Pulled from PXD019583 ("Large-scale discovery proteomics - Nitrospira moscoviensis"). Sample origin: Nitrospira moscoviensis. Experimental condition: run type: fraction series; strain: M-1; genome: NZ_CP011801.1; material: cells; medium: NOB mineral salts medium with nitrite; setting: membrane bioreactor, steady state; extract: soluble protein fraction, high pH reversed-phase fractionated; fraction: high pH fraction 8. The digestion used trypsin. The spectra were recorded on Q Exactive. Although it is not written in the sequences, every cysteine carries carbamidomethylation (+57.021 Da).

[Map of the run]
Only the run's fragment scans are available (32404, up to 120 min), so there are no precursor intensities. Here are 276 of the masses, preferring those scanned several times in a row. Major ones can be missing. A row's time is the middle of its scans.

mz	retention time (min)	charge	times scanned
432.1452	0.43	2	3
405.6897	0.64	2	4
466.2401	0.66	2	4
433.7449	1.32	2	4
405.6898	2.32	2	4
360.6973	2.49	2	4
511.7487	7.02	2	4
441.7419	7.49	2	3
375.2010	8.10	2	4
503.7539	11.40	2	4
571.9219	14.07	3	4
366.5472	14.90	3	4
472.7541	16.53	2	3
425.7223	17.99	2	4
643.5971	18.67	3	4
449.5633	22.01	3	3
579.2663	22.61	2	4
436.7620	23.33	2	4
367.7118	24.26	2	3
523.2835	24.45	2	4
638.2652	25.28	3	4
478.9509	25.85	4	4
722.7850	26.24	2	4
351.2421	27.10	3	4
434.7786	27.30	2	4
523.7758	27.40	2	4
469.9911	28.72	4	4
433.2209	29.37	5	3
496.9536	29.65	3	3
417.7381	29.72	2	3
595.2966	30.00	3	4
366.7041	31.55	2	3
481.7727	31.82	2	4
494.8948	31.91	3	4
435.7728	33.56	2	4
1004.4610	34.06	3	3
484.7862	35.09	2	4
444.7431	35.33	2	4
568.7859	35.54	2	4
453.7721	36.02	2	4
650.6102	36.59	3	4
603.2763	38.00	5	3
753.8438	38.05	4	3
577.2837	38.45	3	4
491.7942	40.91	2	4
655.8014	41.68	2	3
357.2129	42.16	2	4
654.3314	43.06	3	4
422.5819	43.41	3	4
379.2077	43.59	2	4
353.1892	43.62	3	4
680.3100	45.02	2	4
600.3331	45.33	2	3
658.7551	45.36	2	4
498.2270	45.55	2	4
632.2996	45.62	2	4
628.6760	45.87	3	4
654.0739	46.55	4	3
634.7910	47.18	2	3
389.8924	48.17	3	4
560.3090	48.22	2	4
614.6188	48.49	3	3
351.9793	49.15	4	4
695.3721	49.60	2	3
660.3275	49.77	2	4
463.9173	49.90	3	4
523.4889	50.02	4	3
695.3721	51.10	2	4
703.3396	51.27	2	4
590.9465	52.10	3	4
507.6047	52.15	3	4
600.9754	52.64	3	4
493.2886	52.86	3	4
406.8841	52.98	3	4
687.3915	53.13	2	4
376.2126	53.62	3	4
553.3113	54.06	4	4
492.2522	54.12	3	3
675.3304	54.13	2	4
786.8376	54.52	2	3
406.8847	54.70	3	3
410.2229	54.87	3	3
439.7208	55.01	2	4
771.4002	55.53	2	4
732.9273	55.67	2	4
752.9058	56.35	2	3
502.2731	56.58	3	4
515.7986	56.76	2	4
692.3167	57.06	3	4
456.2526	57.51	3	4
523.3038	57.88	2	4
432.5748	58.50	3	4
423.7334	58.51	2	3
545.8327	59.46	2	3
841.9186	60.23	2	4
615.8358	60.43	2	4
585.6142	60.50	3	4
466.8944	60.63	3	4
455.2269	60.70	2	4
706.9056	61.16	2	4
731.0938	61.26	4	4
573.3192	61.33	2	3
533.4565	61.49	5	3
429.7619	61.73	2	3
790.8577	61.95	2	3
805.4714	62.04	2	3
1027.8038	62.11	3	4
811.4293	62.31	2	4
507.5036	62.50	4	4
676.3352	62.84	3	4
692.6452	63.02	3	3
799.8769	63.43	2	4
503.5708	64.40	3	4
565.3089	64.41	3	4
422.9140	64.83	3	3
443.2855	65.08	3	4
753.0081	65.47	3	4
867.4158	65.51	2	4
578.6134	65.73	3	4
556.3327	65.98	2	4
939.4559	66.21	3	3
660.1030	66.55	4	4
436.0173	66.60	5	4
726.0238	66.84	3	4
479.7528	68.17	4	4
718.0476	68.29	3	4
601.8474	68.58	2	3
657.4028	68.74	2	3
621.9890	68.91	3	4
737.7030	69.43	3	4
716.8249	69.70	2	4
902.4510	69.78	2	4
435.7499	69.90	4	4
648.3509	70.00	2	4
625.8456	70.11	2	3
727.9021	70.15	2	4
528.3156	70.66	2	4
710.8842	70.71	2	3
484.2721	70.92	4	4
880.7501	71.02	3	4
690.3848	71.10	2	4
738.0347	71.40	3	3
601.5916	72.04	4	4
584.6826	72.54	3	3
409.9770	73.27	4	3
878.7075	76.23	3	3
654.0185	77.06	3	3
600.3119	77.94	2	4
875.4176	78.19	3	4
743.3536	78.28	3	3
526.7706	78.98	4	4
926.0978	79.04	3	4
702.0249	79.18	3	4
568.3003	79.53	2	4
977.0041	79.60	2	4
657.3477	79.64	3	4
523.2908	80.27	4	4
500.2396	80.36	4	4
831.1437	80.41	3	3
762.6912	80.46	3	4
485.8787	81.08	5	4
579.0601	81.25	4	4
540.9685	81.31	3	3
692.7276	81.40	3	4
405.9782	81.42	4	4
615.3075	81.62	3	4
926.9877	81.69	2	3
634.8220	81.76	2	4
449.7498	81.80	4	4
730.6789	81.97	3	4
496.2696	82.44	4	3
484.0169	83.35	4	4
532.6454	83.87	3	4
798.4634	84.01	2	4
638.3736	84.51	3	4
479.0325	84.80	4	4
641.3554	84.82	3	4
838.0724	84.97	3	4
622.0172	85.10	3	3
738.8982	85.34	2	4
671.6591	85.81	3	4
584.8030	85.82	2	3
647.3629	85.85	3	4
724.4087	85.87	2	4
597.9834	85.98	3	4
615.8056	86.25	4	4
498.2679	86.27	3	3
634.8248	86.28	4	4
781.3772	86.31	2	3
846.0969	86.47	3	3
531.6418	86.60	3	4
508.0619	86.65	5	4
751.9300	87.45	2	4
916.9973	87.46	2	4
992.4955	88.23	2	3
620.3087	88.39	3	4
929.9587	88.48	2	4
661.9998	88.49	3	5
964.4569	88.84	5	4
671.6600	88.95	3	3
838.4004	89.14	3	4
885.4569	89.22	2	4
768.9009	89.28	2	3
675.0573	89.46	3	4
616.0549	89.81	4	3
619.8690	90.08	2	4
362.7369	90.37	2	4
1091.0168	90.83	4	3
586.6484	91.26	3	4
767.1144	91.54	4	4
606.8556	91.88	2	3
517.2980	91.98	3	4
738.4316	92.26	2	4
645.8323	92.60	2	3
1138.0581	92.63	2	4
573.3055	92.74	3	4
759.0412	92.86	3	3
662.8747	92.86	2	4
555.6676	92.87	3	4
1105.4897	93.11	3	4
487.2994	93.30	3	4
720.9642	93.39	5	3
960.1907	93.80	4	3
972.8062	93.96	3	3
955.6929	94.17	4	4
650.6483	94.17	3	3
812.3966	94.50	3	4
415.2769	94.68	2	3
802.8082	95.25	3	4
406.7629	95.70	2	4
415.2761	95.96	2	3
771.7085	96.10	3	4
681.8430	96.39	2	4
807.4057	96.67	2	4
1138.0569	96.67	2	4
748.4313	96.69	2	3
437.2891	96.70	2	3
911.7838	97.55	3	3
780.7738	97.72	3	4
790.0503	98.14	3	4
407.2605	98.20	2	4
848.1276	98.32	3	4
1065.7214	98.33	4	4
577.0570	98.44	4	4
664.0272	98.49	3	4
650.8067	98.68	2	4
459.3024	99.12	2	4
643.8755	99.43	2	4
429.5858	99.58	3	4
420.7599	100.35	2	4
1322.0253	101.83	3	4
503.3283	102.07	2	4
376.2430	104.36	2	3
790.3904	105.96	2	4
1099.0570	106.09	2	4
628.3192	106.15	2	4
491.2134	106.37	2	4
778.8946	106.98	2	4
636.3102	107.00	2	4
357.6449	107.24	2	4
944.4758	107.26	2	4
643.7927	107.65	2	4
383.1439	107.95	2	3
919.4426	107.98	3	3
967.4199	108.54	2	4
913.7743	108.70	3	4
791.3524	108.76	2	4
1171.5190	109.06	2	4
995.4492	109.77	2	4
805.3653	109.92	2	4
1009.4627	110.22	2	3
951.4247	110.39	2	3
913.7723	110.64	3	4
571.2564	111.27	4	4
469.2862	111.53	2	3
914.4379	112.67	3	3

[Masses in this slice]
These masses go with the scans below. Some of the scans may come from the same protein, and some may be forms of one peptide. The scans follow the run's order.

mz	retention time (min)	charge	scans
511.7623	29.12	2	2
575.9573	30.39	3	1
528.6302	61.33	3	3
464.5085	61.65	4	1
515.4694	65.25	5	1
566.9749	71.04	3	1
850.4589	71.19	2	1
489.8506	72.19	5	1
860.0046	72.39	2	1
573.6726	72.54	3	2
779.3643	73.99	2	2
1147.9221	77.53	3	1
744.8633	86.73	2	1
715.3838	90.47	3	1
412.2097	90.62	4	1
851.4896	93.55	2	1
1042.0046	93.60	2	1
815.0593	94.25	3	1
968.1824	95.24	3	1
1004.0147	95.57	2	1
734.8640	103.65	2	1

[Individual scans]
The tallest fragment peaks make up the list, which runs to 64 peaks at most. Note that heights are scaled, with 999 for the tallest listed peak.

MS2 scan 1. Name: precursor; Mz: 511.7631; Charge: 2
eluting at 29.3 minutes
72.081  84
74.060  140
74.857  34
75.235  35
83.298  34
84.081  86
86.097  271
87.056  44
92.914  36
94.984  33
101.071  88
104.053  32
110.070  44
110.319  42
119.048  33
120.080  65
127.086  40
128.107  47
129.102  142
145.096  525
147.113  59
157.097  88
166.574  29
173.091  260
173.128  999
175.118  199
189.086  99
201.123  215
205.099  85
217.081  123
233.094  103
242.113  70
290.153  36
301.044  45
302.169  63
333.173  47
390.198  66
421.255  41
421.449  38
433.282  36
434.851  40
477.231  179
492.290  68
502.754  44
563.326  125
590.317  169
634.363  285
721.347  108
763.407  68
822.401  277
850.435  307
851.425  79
Identified fragments: imm. T (74.06), imm. K-NH3 (84.08), imm. L/I (86.10), imm. M (104.05), y1-H2O (129.10), y1 (147.11), a2 (173.13), b2 (201.12), internal TM-CO (205.10), internal TM (233.09), b3 (302.17), y3 (333.17), y4 (390.20), y5 (477.23), p-H2O++ (502.75), y6 (590.32), y7 (721.35), y8 (822.40)
Peptide call: SITMLSGGEK
Assignment confidence: 95%
From: Chromosome partition protein Smc (smc, A0A0K2G869)

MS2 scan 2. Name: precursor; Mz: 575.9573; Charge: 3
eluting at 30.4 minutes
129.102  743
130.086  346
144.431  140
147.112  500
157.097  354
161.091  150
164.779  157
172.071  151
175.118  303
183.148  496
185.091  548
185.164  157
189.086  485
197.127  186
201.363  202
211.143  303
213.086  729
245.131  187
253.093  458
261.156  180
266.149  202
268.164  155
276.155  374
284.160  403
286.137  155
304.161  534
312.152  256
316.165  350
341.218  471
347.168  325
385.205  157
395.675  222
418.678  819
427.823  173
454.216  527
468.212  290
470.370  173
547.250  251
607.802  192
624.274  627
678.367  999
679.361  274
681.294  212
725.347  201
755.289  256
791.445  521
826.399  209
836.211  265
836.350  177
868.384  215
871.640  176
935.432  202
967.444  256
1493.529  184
Identified fragments: y1-H2O (129.10), y1-NH3 (130.09), y1 (147.11), b2 (253.09), y2 (276.16), internal PDV (312.15), b8++ (418.68), b9++ (468.21), b6 (624.27), y6 (678.37), y7 (791.45), b8 (836.35), b9 (935.43)
Peptide call: HDKDGAPDVITTTVEK
Assignment confidence: 90%
From: NADH-quinone oxidoreductase subunit B (nuoB, A0A0K2G6K9)

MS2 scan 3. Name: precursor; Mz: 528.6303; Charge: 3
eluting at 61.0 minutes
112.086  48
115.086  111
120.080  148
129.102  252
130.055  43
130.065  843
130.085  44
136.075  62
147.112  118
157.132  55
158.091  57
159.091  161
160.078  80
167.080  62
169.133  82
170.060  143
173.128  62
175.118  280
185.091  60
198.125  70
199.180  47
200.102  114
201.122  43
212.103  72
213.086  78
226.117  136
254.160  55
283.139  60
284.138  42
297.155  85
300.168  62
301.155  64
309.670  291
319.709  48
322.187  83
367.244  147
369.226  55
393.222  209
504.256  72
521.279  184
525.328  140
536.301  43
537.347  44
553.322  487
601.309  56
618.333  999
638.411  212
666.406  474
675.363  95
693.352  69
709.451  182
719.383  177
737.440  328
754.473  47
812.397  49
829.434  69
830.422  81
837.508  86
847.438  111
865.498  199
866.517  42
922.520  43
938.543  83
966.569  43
Identified fragments: imm. R-NH3 (112.09), imm. F (120.08), y1-NH3 (158.09), imm. W (159.09), y1 (175.12), internal PQ-CO (198.13), internal AQ (200.10), internal PQ (226.12), b2 (254.16), internal PQA (297.16), internal LW (300.17), y5-NH3++ (301.16), y5++ (309.67), y2 (322.19), b3 (367.24), b6++ (369.23), y3 (393.22), y4-NH3 (504.26), y4 (521.28), a4 (525.33), b4-NH3 (536.30), b4 (553.32), y5-NH3 (601.31), y5 (618.33), a5 (638.41), b5 (666.41), a6 (709.45), y6 (719.38), b6 (737.44), y7-H2O (829.43), y7-NH3 (830.42), a7 (837.51), y7 (847.44), b7 (865.50)
Peptide call: RPLWLAQTPQAFR
Assignment confidence: 99%
From: 2-C-methyl-D-erythritol 4-phosphate cytidylyltransferase (ispD, A0A0K2GGX3)

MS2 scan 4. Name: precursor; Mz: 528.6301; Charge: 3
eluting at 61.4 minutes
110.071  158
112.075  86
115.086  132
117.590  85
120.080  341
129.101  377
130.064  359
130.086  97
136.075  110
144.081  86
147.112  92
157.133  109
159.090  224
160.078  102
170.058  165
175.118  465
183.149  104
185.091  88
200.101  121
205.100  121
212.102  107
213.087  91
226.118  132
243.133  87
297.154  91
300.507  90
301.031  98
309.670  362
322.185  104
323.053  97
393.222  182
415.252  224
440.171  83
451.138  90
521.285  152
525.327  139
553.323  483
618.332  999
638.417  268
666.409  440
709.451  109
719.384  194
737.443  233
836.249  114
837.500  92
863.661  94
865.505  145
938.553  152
The same precursor as scan 3 and at about the same time. Recurring here: that scan's b7, y1, y2, y3, y4, y5, y5++ and y6.
Identified fragments: imm. F (120.08), imm. W (159.09), y1 (175.12), internal AQ (200.10), internal PQ (226.12), internal PQA (297.15), y5++ (309.67), y2 (322.19), y3 (393.22), y4 (521.29), a4 (525.33), b4 (553.32), y5 (618.33), b5 (666.41), a6 (709.45), y6 (719.38), b6 (737.44), b7 (865.51)
Peptide call: RPLWLAQTPQAFR
Assignment confidence: 99%
From: 2-C-methyl-D-erythritol 4-phosphate cytidylyltransferase (ispD, A0A0K2GGX3)

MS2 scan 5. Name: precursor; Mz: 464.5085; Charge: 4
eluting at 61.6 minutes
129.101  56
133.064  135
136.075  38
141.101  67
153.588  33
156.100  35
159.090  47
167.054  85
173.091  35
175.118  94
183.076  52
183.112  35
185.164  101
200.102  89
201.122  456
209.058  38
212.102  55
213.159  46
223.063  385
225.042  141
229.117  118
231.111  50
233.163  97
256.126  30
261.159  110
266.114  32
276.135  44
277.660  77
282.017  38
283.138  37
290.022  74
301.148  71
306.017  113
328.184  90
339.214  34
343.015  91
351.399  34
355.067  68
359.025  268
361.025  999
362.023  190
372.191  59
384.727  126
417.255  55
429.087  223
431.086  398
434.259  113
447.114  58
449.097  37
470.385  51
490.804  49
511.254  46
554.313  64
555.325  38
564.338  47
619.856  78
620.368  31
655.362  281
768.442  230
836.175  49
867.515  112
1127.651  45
Identified fragments: y1 (175.12), a2 (201.12), b2 (229.12), y4++ (277.66), internal AQT-H2O (283.14), internal AQT (301.15), y5++ (328.18), y6++ (384.73), y3 (417.26), y7++ (434.26), y8++ (490.80), b5-H2O (511.25), y4 (554.31), y9-H2O++ (555.33), y9++ (564.34), y10-NH3++ (619.86), y5 (655.36), y6 (768.44), y7 (867.52), y9 (1127.65)
Peptide call: DLAQTAQFLVITHNKR
Assignment confidence: 99%
From: Chromosome partition protein Smc (smc, A0A0K2G869)

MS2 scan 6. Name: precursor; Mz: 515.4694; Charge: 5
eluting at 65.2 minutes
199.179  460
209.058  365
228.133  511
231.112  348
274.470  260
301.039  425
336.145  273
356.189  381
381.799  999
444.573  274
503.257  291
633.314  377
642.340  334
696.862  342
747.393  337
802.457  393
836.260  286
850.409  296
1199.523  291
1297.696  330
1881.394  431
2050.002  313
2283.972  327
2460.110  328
Identified fragments: b2 (228.13), b3 (356.19), b4 (503.26), y11++ (696.86), b14++ (850.41)
Peptide call: VQQFEADLLHYVQQHHPEVKK
Assignment confidence: 90%
From: ATP synthase subunit alpha (atpA, A0A0K2G725)

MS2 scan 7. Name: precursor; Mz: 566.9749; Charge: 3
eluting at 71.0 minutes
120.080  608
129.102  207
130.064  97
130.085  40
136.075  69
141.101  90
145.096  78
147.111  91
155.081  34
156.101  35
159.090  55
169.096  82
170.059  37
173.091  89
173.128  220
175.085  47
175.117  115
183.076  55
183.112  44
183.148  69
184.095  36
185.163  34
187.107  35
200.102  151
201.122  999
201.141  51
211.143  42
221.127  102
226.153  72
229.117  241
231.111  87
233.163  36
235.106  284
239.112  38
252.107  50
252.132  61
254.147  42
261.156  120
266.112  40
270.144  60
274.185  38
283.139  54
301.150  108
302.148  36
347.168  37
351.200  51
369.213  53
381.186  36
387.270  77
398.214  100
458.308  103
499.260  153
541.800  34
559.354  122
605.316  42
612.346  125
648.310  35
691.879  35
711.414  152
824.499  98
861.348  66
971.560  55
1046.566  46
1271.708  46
Against scan 5, the neutral mass is about 156.10 Da lighter. Shared peaks include that scan's b2. Moved by the same mass: scan 5's y3 to 261.16 (y2 here), y4 to 398.21 (y3 here), y5 to 499.26 (y4 here), y6 to 612.35 (y5 here), y7 to 711.41 (y6 here).
Identified fragments: imm. F (120.08), y1-H2O (129.10), y1-NH3 (130.09), internal TA-CO (145.10), y1 (147.11), internal TA-H2O (155.08), internal TA (173.09), internal AQ (200.10), a2 (201.12), b2 (229.12), internal TH (239.11), internal HN (252.11), y2 (261.16), internal AQT-H2O (283.14), internal AQT (301.15), internal AQF (347.17), y3-NH3 (381.19), y3 (398.21), y4 (499.26), y9-NH3++ (541.80), y5 (612.35), y12-NH3++ (691.88), y6 (711.41), y7 (824.50), y8 (971.56), y11 (1271.71)
Peptide call: DLAQTAQFLVITHNK
Assignment confidence: 99%
From: Chromosome partition protein Smc (smc, A0A0K2G869)

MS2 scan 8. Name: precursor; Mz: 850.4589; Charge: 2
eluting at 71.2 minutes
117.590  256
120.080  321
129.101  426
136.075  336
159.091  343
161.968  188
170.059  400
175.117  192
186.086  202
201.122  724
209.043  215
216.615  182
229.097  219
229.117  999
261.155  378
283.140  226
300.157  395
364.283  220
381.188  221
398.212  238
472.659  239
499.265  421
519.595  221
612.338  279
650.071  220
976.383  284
Identified fragments: imm. F (120.08), y1-H2O (129.10), a2 (201.12), b2 (229.12), y2 (261.16), b3 (300.16), y3-NH3 (381.19), y3 (398.21), y4 (499.27), y5 (612.34)
Peptide call: DLAQTAQFLVITHNK at M+1
Assignment confidence: 90%
From: Chromosome partition protein Smc (smc, A0A0K2G869)

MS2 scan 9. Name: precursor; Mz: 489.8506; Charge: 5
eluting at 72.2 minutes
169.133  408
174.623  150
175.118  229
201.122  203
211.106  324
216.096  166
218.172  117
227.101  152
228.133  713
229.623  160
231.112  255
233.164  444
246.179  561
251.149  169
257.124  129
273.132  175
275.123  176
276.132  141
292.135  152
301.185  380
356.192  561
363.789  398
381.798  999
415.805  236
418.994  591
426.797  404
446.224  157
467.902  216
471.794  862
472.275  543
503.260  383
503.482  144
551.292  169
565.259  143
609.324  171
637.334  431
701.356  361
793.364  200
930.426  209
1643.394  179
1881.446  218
Relative to scan 6, this peptide measures about 128.09 Da lighter. Recurring here: that scan's b2, b3 and b4.
Identified fragments: b2-NH3 (211.11), b2 (228.13), y2 (246.18), b3 (356.19), y11+++ (467.90), y4 (472.28), b4 (503.26), y9++ (551.29), y11++ (701.36)
Peptide call: VQQFEADLLHYVQQHHPEVK
Assignment confidence: 90%
From: ATP synthase subunit alpha (atpA, A0A0K2G725)

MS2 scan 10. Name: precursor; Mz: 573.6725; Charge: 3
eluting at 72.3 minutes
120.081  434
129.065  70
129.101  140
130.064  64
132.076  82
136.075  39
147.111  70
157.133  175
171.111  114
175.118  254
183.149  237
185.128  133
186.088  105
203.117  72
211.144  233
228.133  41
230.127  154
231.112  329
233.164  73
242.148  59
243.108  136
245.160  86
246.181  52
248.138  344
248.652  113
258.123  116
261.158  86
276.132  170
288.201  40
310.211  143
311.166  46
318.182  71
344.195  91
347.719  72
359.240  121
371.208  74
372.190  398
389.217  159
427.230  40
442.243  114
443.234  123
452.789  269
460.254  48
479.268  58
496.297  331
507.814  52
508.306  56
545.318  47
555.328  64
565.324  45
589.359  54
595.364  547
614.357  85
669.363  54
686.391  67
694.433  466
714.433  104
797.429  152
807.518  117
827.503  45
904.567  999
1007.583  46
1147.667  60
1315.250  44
Identified fragments: imm. F (120.08), internal LA-CO (157.13), internal LG (171.11), y1 (175.12), internal PL-CO (183.15), internal LA (185.13), internal GQ (186.09), internal PL (211.14), internal LGG (228.13), internal FL-CO (233.16), internal ALG (242.15), internal GGQ (243.11), a2 (248.14), y4++ (248.65), b2-H2O (258.12), internal FL (261.16), b2 (276.13), y2 (288.20), internal PLV (310.21), y6++ (347.72), y3 (359.24), b3-H2O (371.21), b3-NH3 (372.19), b3 (389.22), b4-H2O (442.24), y8++ (452.79), b4 (460.25), y4-NH3 (479.27), y4 (496.30), y9-NH3++ (508.31), b5-H2O (555.33), y11-NH3++ (565.32), y5 (595.36), b7-H2O (669.36), y6 (694.43), b8-H2O (797.43), y7 (807.52), y8 (904.57)
Peptide call: QFLALGGQPLVVHALR
Assignment confidence: 99%
From: 2-C-methyl-D-erythritol 4-phosphate cytidylyltransferase (ispD, A0A0K2GGX3)

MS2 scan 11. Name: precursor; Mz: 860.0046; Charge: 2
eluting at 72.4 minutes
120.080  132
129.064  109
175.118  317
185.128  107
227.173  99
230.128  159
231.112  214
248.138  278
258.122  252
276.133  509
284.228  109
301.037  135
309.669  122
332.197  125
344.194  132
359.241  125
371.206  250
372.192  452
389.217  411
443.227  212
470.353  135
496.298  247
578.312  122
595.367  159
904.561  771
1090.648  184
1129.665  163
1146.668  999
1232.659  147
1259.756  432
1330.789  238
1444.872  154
The same neutral mass as scan 10, in a different charge state and at about the same time. The peaks in common include scan 10's b2, b3, y1, y3, y4, y5 and y8.
Identified fragments: imm. F (120.08), y1 (175.12), internal LA (185.13), a2 (248.14), b2-H2O (258.12), b2 (276.13), internal FLA (332.20), y3 (359.24), b3-H2O (371.21), b3-NH3 (372.19), b3 (389.22), b4-NH3 (443.23), y4 (496.30), y5 (595.37), y8 (904.56), y11 (1146.67), y12 (1259.76), y13 (1330.79)
Peptide call: QFLALGGQPLVVHALR
Assignment confidence: 99%
From: 2-C-methyl-D-erythritol 4-phosphate cytidylyltransferase (ispD, A0A0K2GGX3)

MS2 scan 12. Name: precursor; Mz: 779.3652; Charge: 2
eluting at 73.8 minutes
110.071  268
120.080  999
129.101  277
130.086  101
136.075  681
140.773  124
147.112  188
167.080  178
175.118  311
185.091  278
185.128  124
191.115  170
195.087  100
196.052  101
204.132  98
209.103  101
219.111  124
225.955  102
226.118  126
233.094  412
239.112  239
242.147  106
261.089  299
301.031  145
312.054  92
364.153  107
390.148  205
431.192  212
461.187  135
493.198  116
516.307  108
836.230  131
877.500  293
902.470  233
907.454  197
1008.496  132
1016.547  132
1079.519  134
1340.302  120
Identified fragments: imm. F (120.08), y1-H2O (129.10), y1-NH3 (130.09), y1 (147.11), a2 (233.09), b2 (261.09), b3-H2O (390.15), b4-H2O (461.19), y4 (516.31), y7 (907.45), y8 (1008.50), y9 (1079.52)
Peptide call: EMFAATFDELQQK
Assignment confidence: 99%
From: Chromosome partition protein Smc (smc, A0A0K2G869)

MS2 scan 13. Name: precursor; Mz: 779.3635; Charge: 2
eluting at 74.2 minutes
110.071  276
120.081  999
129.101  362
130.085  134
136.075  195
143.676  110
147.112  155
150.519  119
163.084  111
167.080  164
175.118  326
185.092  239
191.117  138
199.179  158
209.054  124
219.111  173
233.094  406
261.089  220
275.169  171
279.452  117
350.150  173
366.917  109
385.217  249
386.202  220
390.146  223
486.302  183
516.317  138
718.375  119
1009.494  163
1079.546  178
Same precursor as scan 12 and at about the same time. Recurring here: scan 12's b2, y1 and y4.
Identified fragments: imm. F (120.08), y1-H2O (129.10), y1-NH3 (130.09), y1 (147.11), internal FA-CO (191.12), internal FA (219.11), a2 (233.09), b2 (261.09), y2 (275.17), internal MFA (350.15), y3-H2O (385.22), y3-NH3 (386.20), b3-H2O (390.15), y4 (516.32), y9 (1079.55)
Peptide call: EMFAATFDELQQK
Assignment confidence: 90%
From: Chromosome partition protein Smc (smc, A0A0K2G869)

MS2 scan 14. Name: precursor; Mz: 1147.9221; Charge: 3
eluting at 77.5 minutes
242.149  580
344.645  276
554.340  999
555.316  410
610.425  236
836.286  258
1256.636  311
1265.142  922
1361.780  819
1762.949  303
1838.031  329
Identified fragments: internal LQ (242.15), y5 (554.34), b5 (555.32), y25-NH3++ (1256.64), y25++ (1265.14), y13 (1361.78), y17 (1762.95)
Peptide call: AELQLVEEPPVEGESAGSQEPGIEIVAQPPGKR at M+1
Assignment confidence: 60%
From: Chromosome partition protein Smc (smc, A0A0K2G869), if the peptide is right

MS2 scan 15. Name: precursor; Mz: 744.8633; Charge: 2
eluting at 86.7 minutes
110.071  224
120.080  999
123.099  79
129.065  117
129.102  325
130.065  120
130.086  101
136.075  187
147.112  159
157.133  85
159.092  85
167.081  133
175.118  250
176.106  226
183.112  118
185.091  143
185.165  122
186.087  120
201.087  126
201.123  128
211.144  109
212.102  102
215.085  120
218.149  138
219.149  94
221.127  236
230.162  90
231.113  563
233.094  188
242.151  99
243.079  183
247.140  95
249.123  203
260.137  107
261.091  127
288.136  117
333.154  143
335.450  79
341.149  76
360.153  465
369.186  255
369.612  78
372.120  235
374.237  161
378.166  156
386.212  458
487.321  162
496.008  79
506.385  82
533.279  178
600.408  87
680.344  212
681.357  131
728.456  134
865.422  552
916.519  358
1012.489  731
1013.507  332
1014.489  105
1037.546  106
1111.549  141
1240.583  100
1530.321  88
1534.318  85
Identified fragments: imm. F (120.08), y1 (175.12), internal GQ (186.09), internal PGG (212.10), internal VF-CO (219.15), a2 (221.13), b2-H2O (231.11), internal VF (247.14), b2 (249.12), internal FGQ (333.15), b3-H2O (360.15), y4-NH3 (369.19), b3 (378.17), y4 (386.21), y5 (533.28), y6 (680.34), y8 (865.42), y9 (1012.49), y10 (1111.55), b11-NH3 (1240.58)
Peptide call: FTEVFGQFFPGGR
Assignment confidence: 99%
From: Chromosome partition protein Smc (smc, A0A0K2G869)

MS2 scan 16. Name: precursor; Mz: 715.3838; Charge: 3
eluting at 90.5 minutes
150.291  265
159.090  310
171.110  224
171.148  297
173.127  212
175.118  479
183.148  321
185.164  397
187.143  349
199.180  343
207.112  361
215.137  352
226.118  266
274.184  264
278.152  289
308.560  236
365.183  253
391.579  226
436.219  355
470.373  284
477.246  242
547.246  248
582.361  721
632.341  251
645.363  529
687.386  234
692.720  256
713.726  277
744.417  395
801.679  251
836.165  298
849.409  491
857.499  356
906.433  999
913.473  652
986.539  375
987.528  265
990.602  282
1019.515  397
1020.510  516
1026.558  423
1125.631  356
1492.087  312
Identified fragments: y2 (278.15), y3 (365.18), y4 (436.22), y5-NH3 (547.25), y8 (849.41), y9 (906.43), b9 (913.47), y10 (1019.52), b10 (1026.56), b11 (1125.63)
Peptide call: KPLGMAEVSLVIGGLDQASMK
Assignment confidence: 90%
From: Chromosome partition protein Smc (smc, A0A0K2G869)

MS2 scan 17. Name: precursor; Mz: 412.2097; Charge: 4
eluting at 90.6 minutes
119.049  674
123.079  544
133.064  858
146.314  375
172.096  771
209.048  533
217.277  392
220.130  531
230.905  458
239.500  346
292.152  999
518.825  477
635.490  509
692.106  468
Identified fragments: none
Peptide call: unassigned

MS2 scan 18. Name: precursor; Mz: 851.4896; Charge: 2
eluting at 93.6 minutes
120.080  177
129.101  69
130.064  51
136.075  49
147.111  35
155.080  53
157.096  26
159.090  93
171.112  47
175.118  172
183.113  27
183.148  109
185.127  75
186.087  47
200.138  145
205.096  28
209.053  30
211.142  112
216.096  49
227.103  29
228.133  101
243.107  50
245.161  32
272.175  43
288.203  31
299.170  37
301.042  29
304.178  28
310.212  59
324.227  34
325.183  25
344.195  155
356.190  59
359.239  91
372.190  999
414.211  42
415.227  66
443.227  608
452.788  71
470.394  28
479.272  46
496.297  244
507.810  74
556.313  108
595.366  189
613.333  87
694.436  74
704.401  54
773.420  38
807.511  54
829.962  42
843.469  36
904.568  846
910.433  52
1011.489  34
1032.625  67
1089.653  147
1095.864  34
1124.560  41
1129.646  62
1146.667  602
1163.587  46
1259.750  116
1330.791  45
Relative to scan 11, this peptide measures about 17.03 Da lighter. The peaks in common include scan 11's y1, y3, y4, y5, y8, y11, y12 and y13. Shifted by that mass: that scan's b3 to 372.19.
Identified fragments: imm. F (120.08), internal LG (171.11), y1 (175.12), internal PL-CO (183.15), internal LA (185.13), internal GQ (186.09), internal PL (211.14), internal LGG (228.13), internal GGQ (243.11), y2 (288.20), internal ALGG (299.17), internal PLV (310.21), a3 (344.20), internal LGGQ (356.19), y3 (359.24), b3 (372.19), b4 (443.23), y8++ (452.79), y4-NH3 (479.27), y4 (496.30), b5 (556.31), y5 (595.37), b6 (613.33), y6 (694.44), y7 (807.51), y8 (904.57), y9 (1032.63), y10 (1089.65), y11-NH3 (1129.65), y11 (1146.67), y12 (1259.75), y13 (1330.79)
Peptide call: [Gln->pyro-Glu]-QFLALGGQPLVVHALR
Assignment confidence: 99%
From: 2-C-methyl-D-erythritol 4-phosphate cytidylyltransferase (ispD, A0A0K2GGX3)

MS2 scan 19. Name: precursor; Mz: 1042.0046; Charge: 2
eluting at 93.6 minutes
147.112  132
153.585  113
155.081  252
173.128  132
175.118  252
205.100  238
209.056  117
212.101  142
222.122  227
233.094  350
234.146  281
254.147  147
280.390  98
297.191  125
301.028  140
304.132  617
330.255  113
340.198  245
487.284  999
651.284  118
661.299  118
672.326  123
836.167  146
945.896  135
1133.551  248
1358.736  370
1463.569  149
Identified fragments: y1 (147.11), internal PG (155.08), a2 (205.10), b2 (233.09), y2 (234.15), internal PGV (254.15), b3 (304.13), y5 (487.28), y11 (1133.55)
Peptide call: TMAIADSLFGVTMEEPGVSK
Assignment confidence: 90%
From: Chromosome partition protein Smc (smc, A0A0K2G869)

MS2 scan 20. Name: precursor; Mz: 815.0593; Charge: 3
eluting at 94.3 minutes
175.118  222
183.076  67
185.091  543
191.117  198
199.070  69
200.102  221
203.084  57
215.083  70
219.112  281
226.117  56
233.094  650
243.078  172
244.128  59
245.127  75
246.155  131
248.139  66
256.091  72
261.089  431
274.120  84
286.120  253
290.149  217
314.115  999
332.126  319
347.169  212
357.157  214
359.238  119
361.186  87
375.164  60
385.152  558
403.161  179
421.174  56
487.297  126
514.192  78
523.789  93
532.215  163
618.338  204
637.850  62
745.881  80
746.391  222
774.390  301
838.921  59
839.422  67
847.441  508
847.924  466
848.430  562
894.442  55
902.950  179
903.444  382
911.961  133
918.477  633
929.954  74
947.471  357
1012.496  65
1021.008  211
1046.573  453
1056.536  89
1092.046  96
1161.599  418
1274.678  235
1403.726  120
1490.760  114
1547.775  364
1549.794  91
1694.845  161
Identified fragments: y1 (175.12), internal AF-CO (191.12), internal AQ (200.10), internal MA (203.08), internal AF (219.11), a2 (233.09), b2-H2O (243.08), internal DK (244.13), y2 (246.16), b2 (261.09), internal MAA (274.12), internal AAF (290.15), b3-H2O (314.12), b3 (332.13), internal FAQ (347.17), y3 (359.24), internal AAFA (361.19), b4-H2O (385.15), b4 (403.16), y4 (487.30), y9++ (523.79), b5-H2O (532.22), y5 (618.34), y11++ (637.85), y13++ (745.88), y6 (746.39), y14++ (774.39), y15-H2O++ (838.92), y15-H2O++ isotope (839.42), y7 (847.44), y15++ (847.92), y15++ isotope (848.43), y16-H2O++ (902.95), y16-NH3++ (903.44), y16++ (911.96), y8 (918.48), y17++ (947.47), y18-NH3++ (1012.50), y18++ (1021.01), y9 (1046.57), y20++ (1092.05), y10 (1161.60), y11 (1274.68), y12 (1403.73), y13 (1490.76), y14 (1547.78), y15 (1694.85)
Peptide call: EMAAFAQFGSELDKATQMQLAR
Assignment confidence: 99%
From: ATP synthase subunit alpha (atpA, A0A0K2G725)

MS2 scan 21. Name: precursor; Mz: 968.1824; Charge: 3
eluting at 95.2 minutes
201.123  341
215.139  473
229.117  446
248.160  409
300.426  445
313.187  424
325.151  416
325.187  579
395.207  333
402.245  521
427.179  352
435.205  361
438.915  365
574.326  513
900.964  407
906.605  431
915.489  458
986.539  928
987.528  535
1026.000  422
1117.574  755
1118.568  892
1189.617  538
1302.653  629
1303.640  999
Identified fragments: none
Peptide call: none found

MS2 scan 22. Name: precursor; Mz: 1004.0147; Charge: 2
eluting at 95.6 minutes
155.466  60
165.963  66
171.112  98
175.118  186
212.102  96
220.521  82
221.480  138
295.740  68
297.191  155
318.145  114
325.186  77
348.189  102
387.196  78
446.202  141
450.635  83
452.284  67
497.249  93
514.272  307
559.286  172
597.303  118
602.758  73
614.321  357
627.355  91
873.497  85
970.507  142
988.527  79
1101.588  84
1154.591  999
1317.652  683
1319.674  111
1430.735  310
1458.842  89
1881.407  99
Identified fragments: b2 (171.11), y1 (175.12), internal PN (212.10), b4-H2O (325.19), internal SFI (348.19), b6-H2O (559.29), y5 (614.32), y8 (970.51), y10 (1154.59), y11 (1317.65), y12 (1430.74)
Peptide call: IGATSFIYPSGWLPNVER
Assignment confidence: 90%
From: Putative Xylose isomerase domain protein TIM barrel (NITMOv2_1605, A0A0K2GAY9)

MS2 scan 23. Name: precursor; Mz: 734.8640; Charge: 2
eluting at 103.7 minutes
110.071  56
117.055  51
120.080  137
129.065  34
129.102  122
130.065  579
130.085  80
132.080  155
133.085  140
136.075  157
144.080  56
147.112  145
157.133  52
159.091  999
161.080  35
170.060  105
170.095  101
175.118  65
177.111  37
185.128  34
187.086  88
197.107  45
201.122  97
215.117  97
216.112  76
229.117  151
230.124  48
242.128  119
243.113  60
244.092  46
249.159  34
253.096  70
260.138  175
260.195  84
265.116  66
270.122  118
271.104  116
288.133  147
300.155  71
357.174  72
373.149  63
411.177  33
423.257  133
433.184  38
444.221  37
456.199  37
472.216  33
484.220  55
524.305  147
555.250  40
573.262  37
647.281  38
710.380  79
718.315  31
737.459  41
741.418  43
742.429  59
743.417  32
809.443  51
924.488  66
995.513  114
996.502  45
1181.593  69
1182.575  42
Identified fragments: y1-H2O (129.10), y1-NH3 (130.09), imm. Y (136.08), y1 (147.11), imm. W (159.09), a2 (260.14), y2 (260.20), internal TY (265.12), b2-H2O (270.12), b2 (288.13), internal WAD (373.15), y3 (423.26), b3-H2O (456.20), internal WADV (472.22), y4 (524.31), y5 (710.38), y6 (809.44), y8 (995.51), y9 (1181.59)
Peptide call: WTWADVWTYIK
Assignment confidence: 99%
From: Adenosine 5'-phosphosulfate reductase (cysH, A0A0K2G739)

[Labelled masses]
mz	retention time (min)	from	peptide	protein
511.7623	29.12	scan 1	SITMLSGGEK	smc
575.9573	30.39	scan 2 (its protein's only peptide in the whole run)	HDKDGAPDVITTTVEK	nuoB (rests on one peptide)
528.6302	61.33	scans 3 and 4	RPLWLAQTPQAFR	ispD
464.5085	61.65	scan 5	DLAQTAQFLVITHNKR	smc
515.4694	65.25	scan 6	VQQFEADLLHYVQQHHPEVKK	atpA
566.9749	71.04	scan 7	DLAQTAQFLVITHNK	smc
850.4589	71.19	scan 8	DLAQTAQFLVITHNK at M+1	smc
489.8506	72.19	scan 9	VQQFEADLLHYVQQHHPEVK	atpA
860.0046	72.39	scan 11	QFLALGGQPLVVHALR	ispD
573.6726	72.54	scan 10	QFLALGGQPLVVHALR	ispD
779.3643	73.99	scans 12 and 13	EMFAATFDELQQK	smc
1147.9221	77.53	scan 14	AELQLVEEPPVEGESAGSQEPGIEIVAQPPGKR at M+1 (uncertain)	smc, if the peptide is right
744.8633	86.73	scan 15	FTEVFGQFFPGGR	smc
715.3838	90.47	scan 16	KPLGMAEVSLVIGGLDQASMK	smc
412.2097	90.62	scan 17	no label	-
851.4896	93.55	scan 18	[Gln->pyro-Glu]-QFLALGGQPLVVHALR	ispD
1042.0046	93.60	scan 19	TMAIADSLFGVTMEEPGVSK	smc
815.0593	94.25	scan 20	EMAAFAQFGSELDKATQMQLAR	atpA
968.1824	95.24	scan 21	no label	-
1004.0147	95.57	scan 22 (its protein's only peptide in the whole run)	IGATSFIYPSGWLPNVER	Putative Xylose isomerase domain protein TIM barrel (A0A0K2GAY9) (rests on one peptide)
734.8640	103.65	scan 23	WTWADVWTYIK	cysH

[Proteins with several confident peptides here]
- Scans 1, 5, 7, 8, 12, 13, 15, 16 and 19: 7 peptides of Chromosome partition protein Smc (smc, A0A0K2G869). These scans cover residues 72-92, 1068-1093, 1129-1138 and 1181-1216 of its 1228 residues. Scan 14 may belong here too.
- Scans 3, 4, 10, 11 and 18: 2 peptides of 2-C-methyl-D-erythritol 4-phosphate cytidylyltransferase (ispD, A0A0K2GGX3). These scans cover residues 8-23 and 141-153 of its 218 residues.
- Scans 6, 9 and 20: 3 peptides of ATP synthase subunit alpha (atpA, A0A0K2G725). These scans cover residues 391-412 and 453-473 of its 505 residues.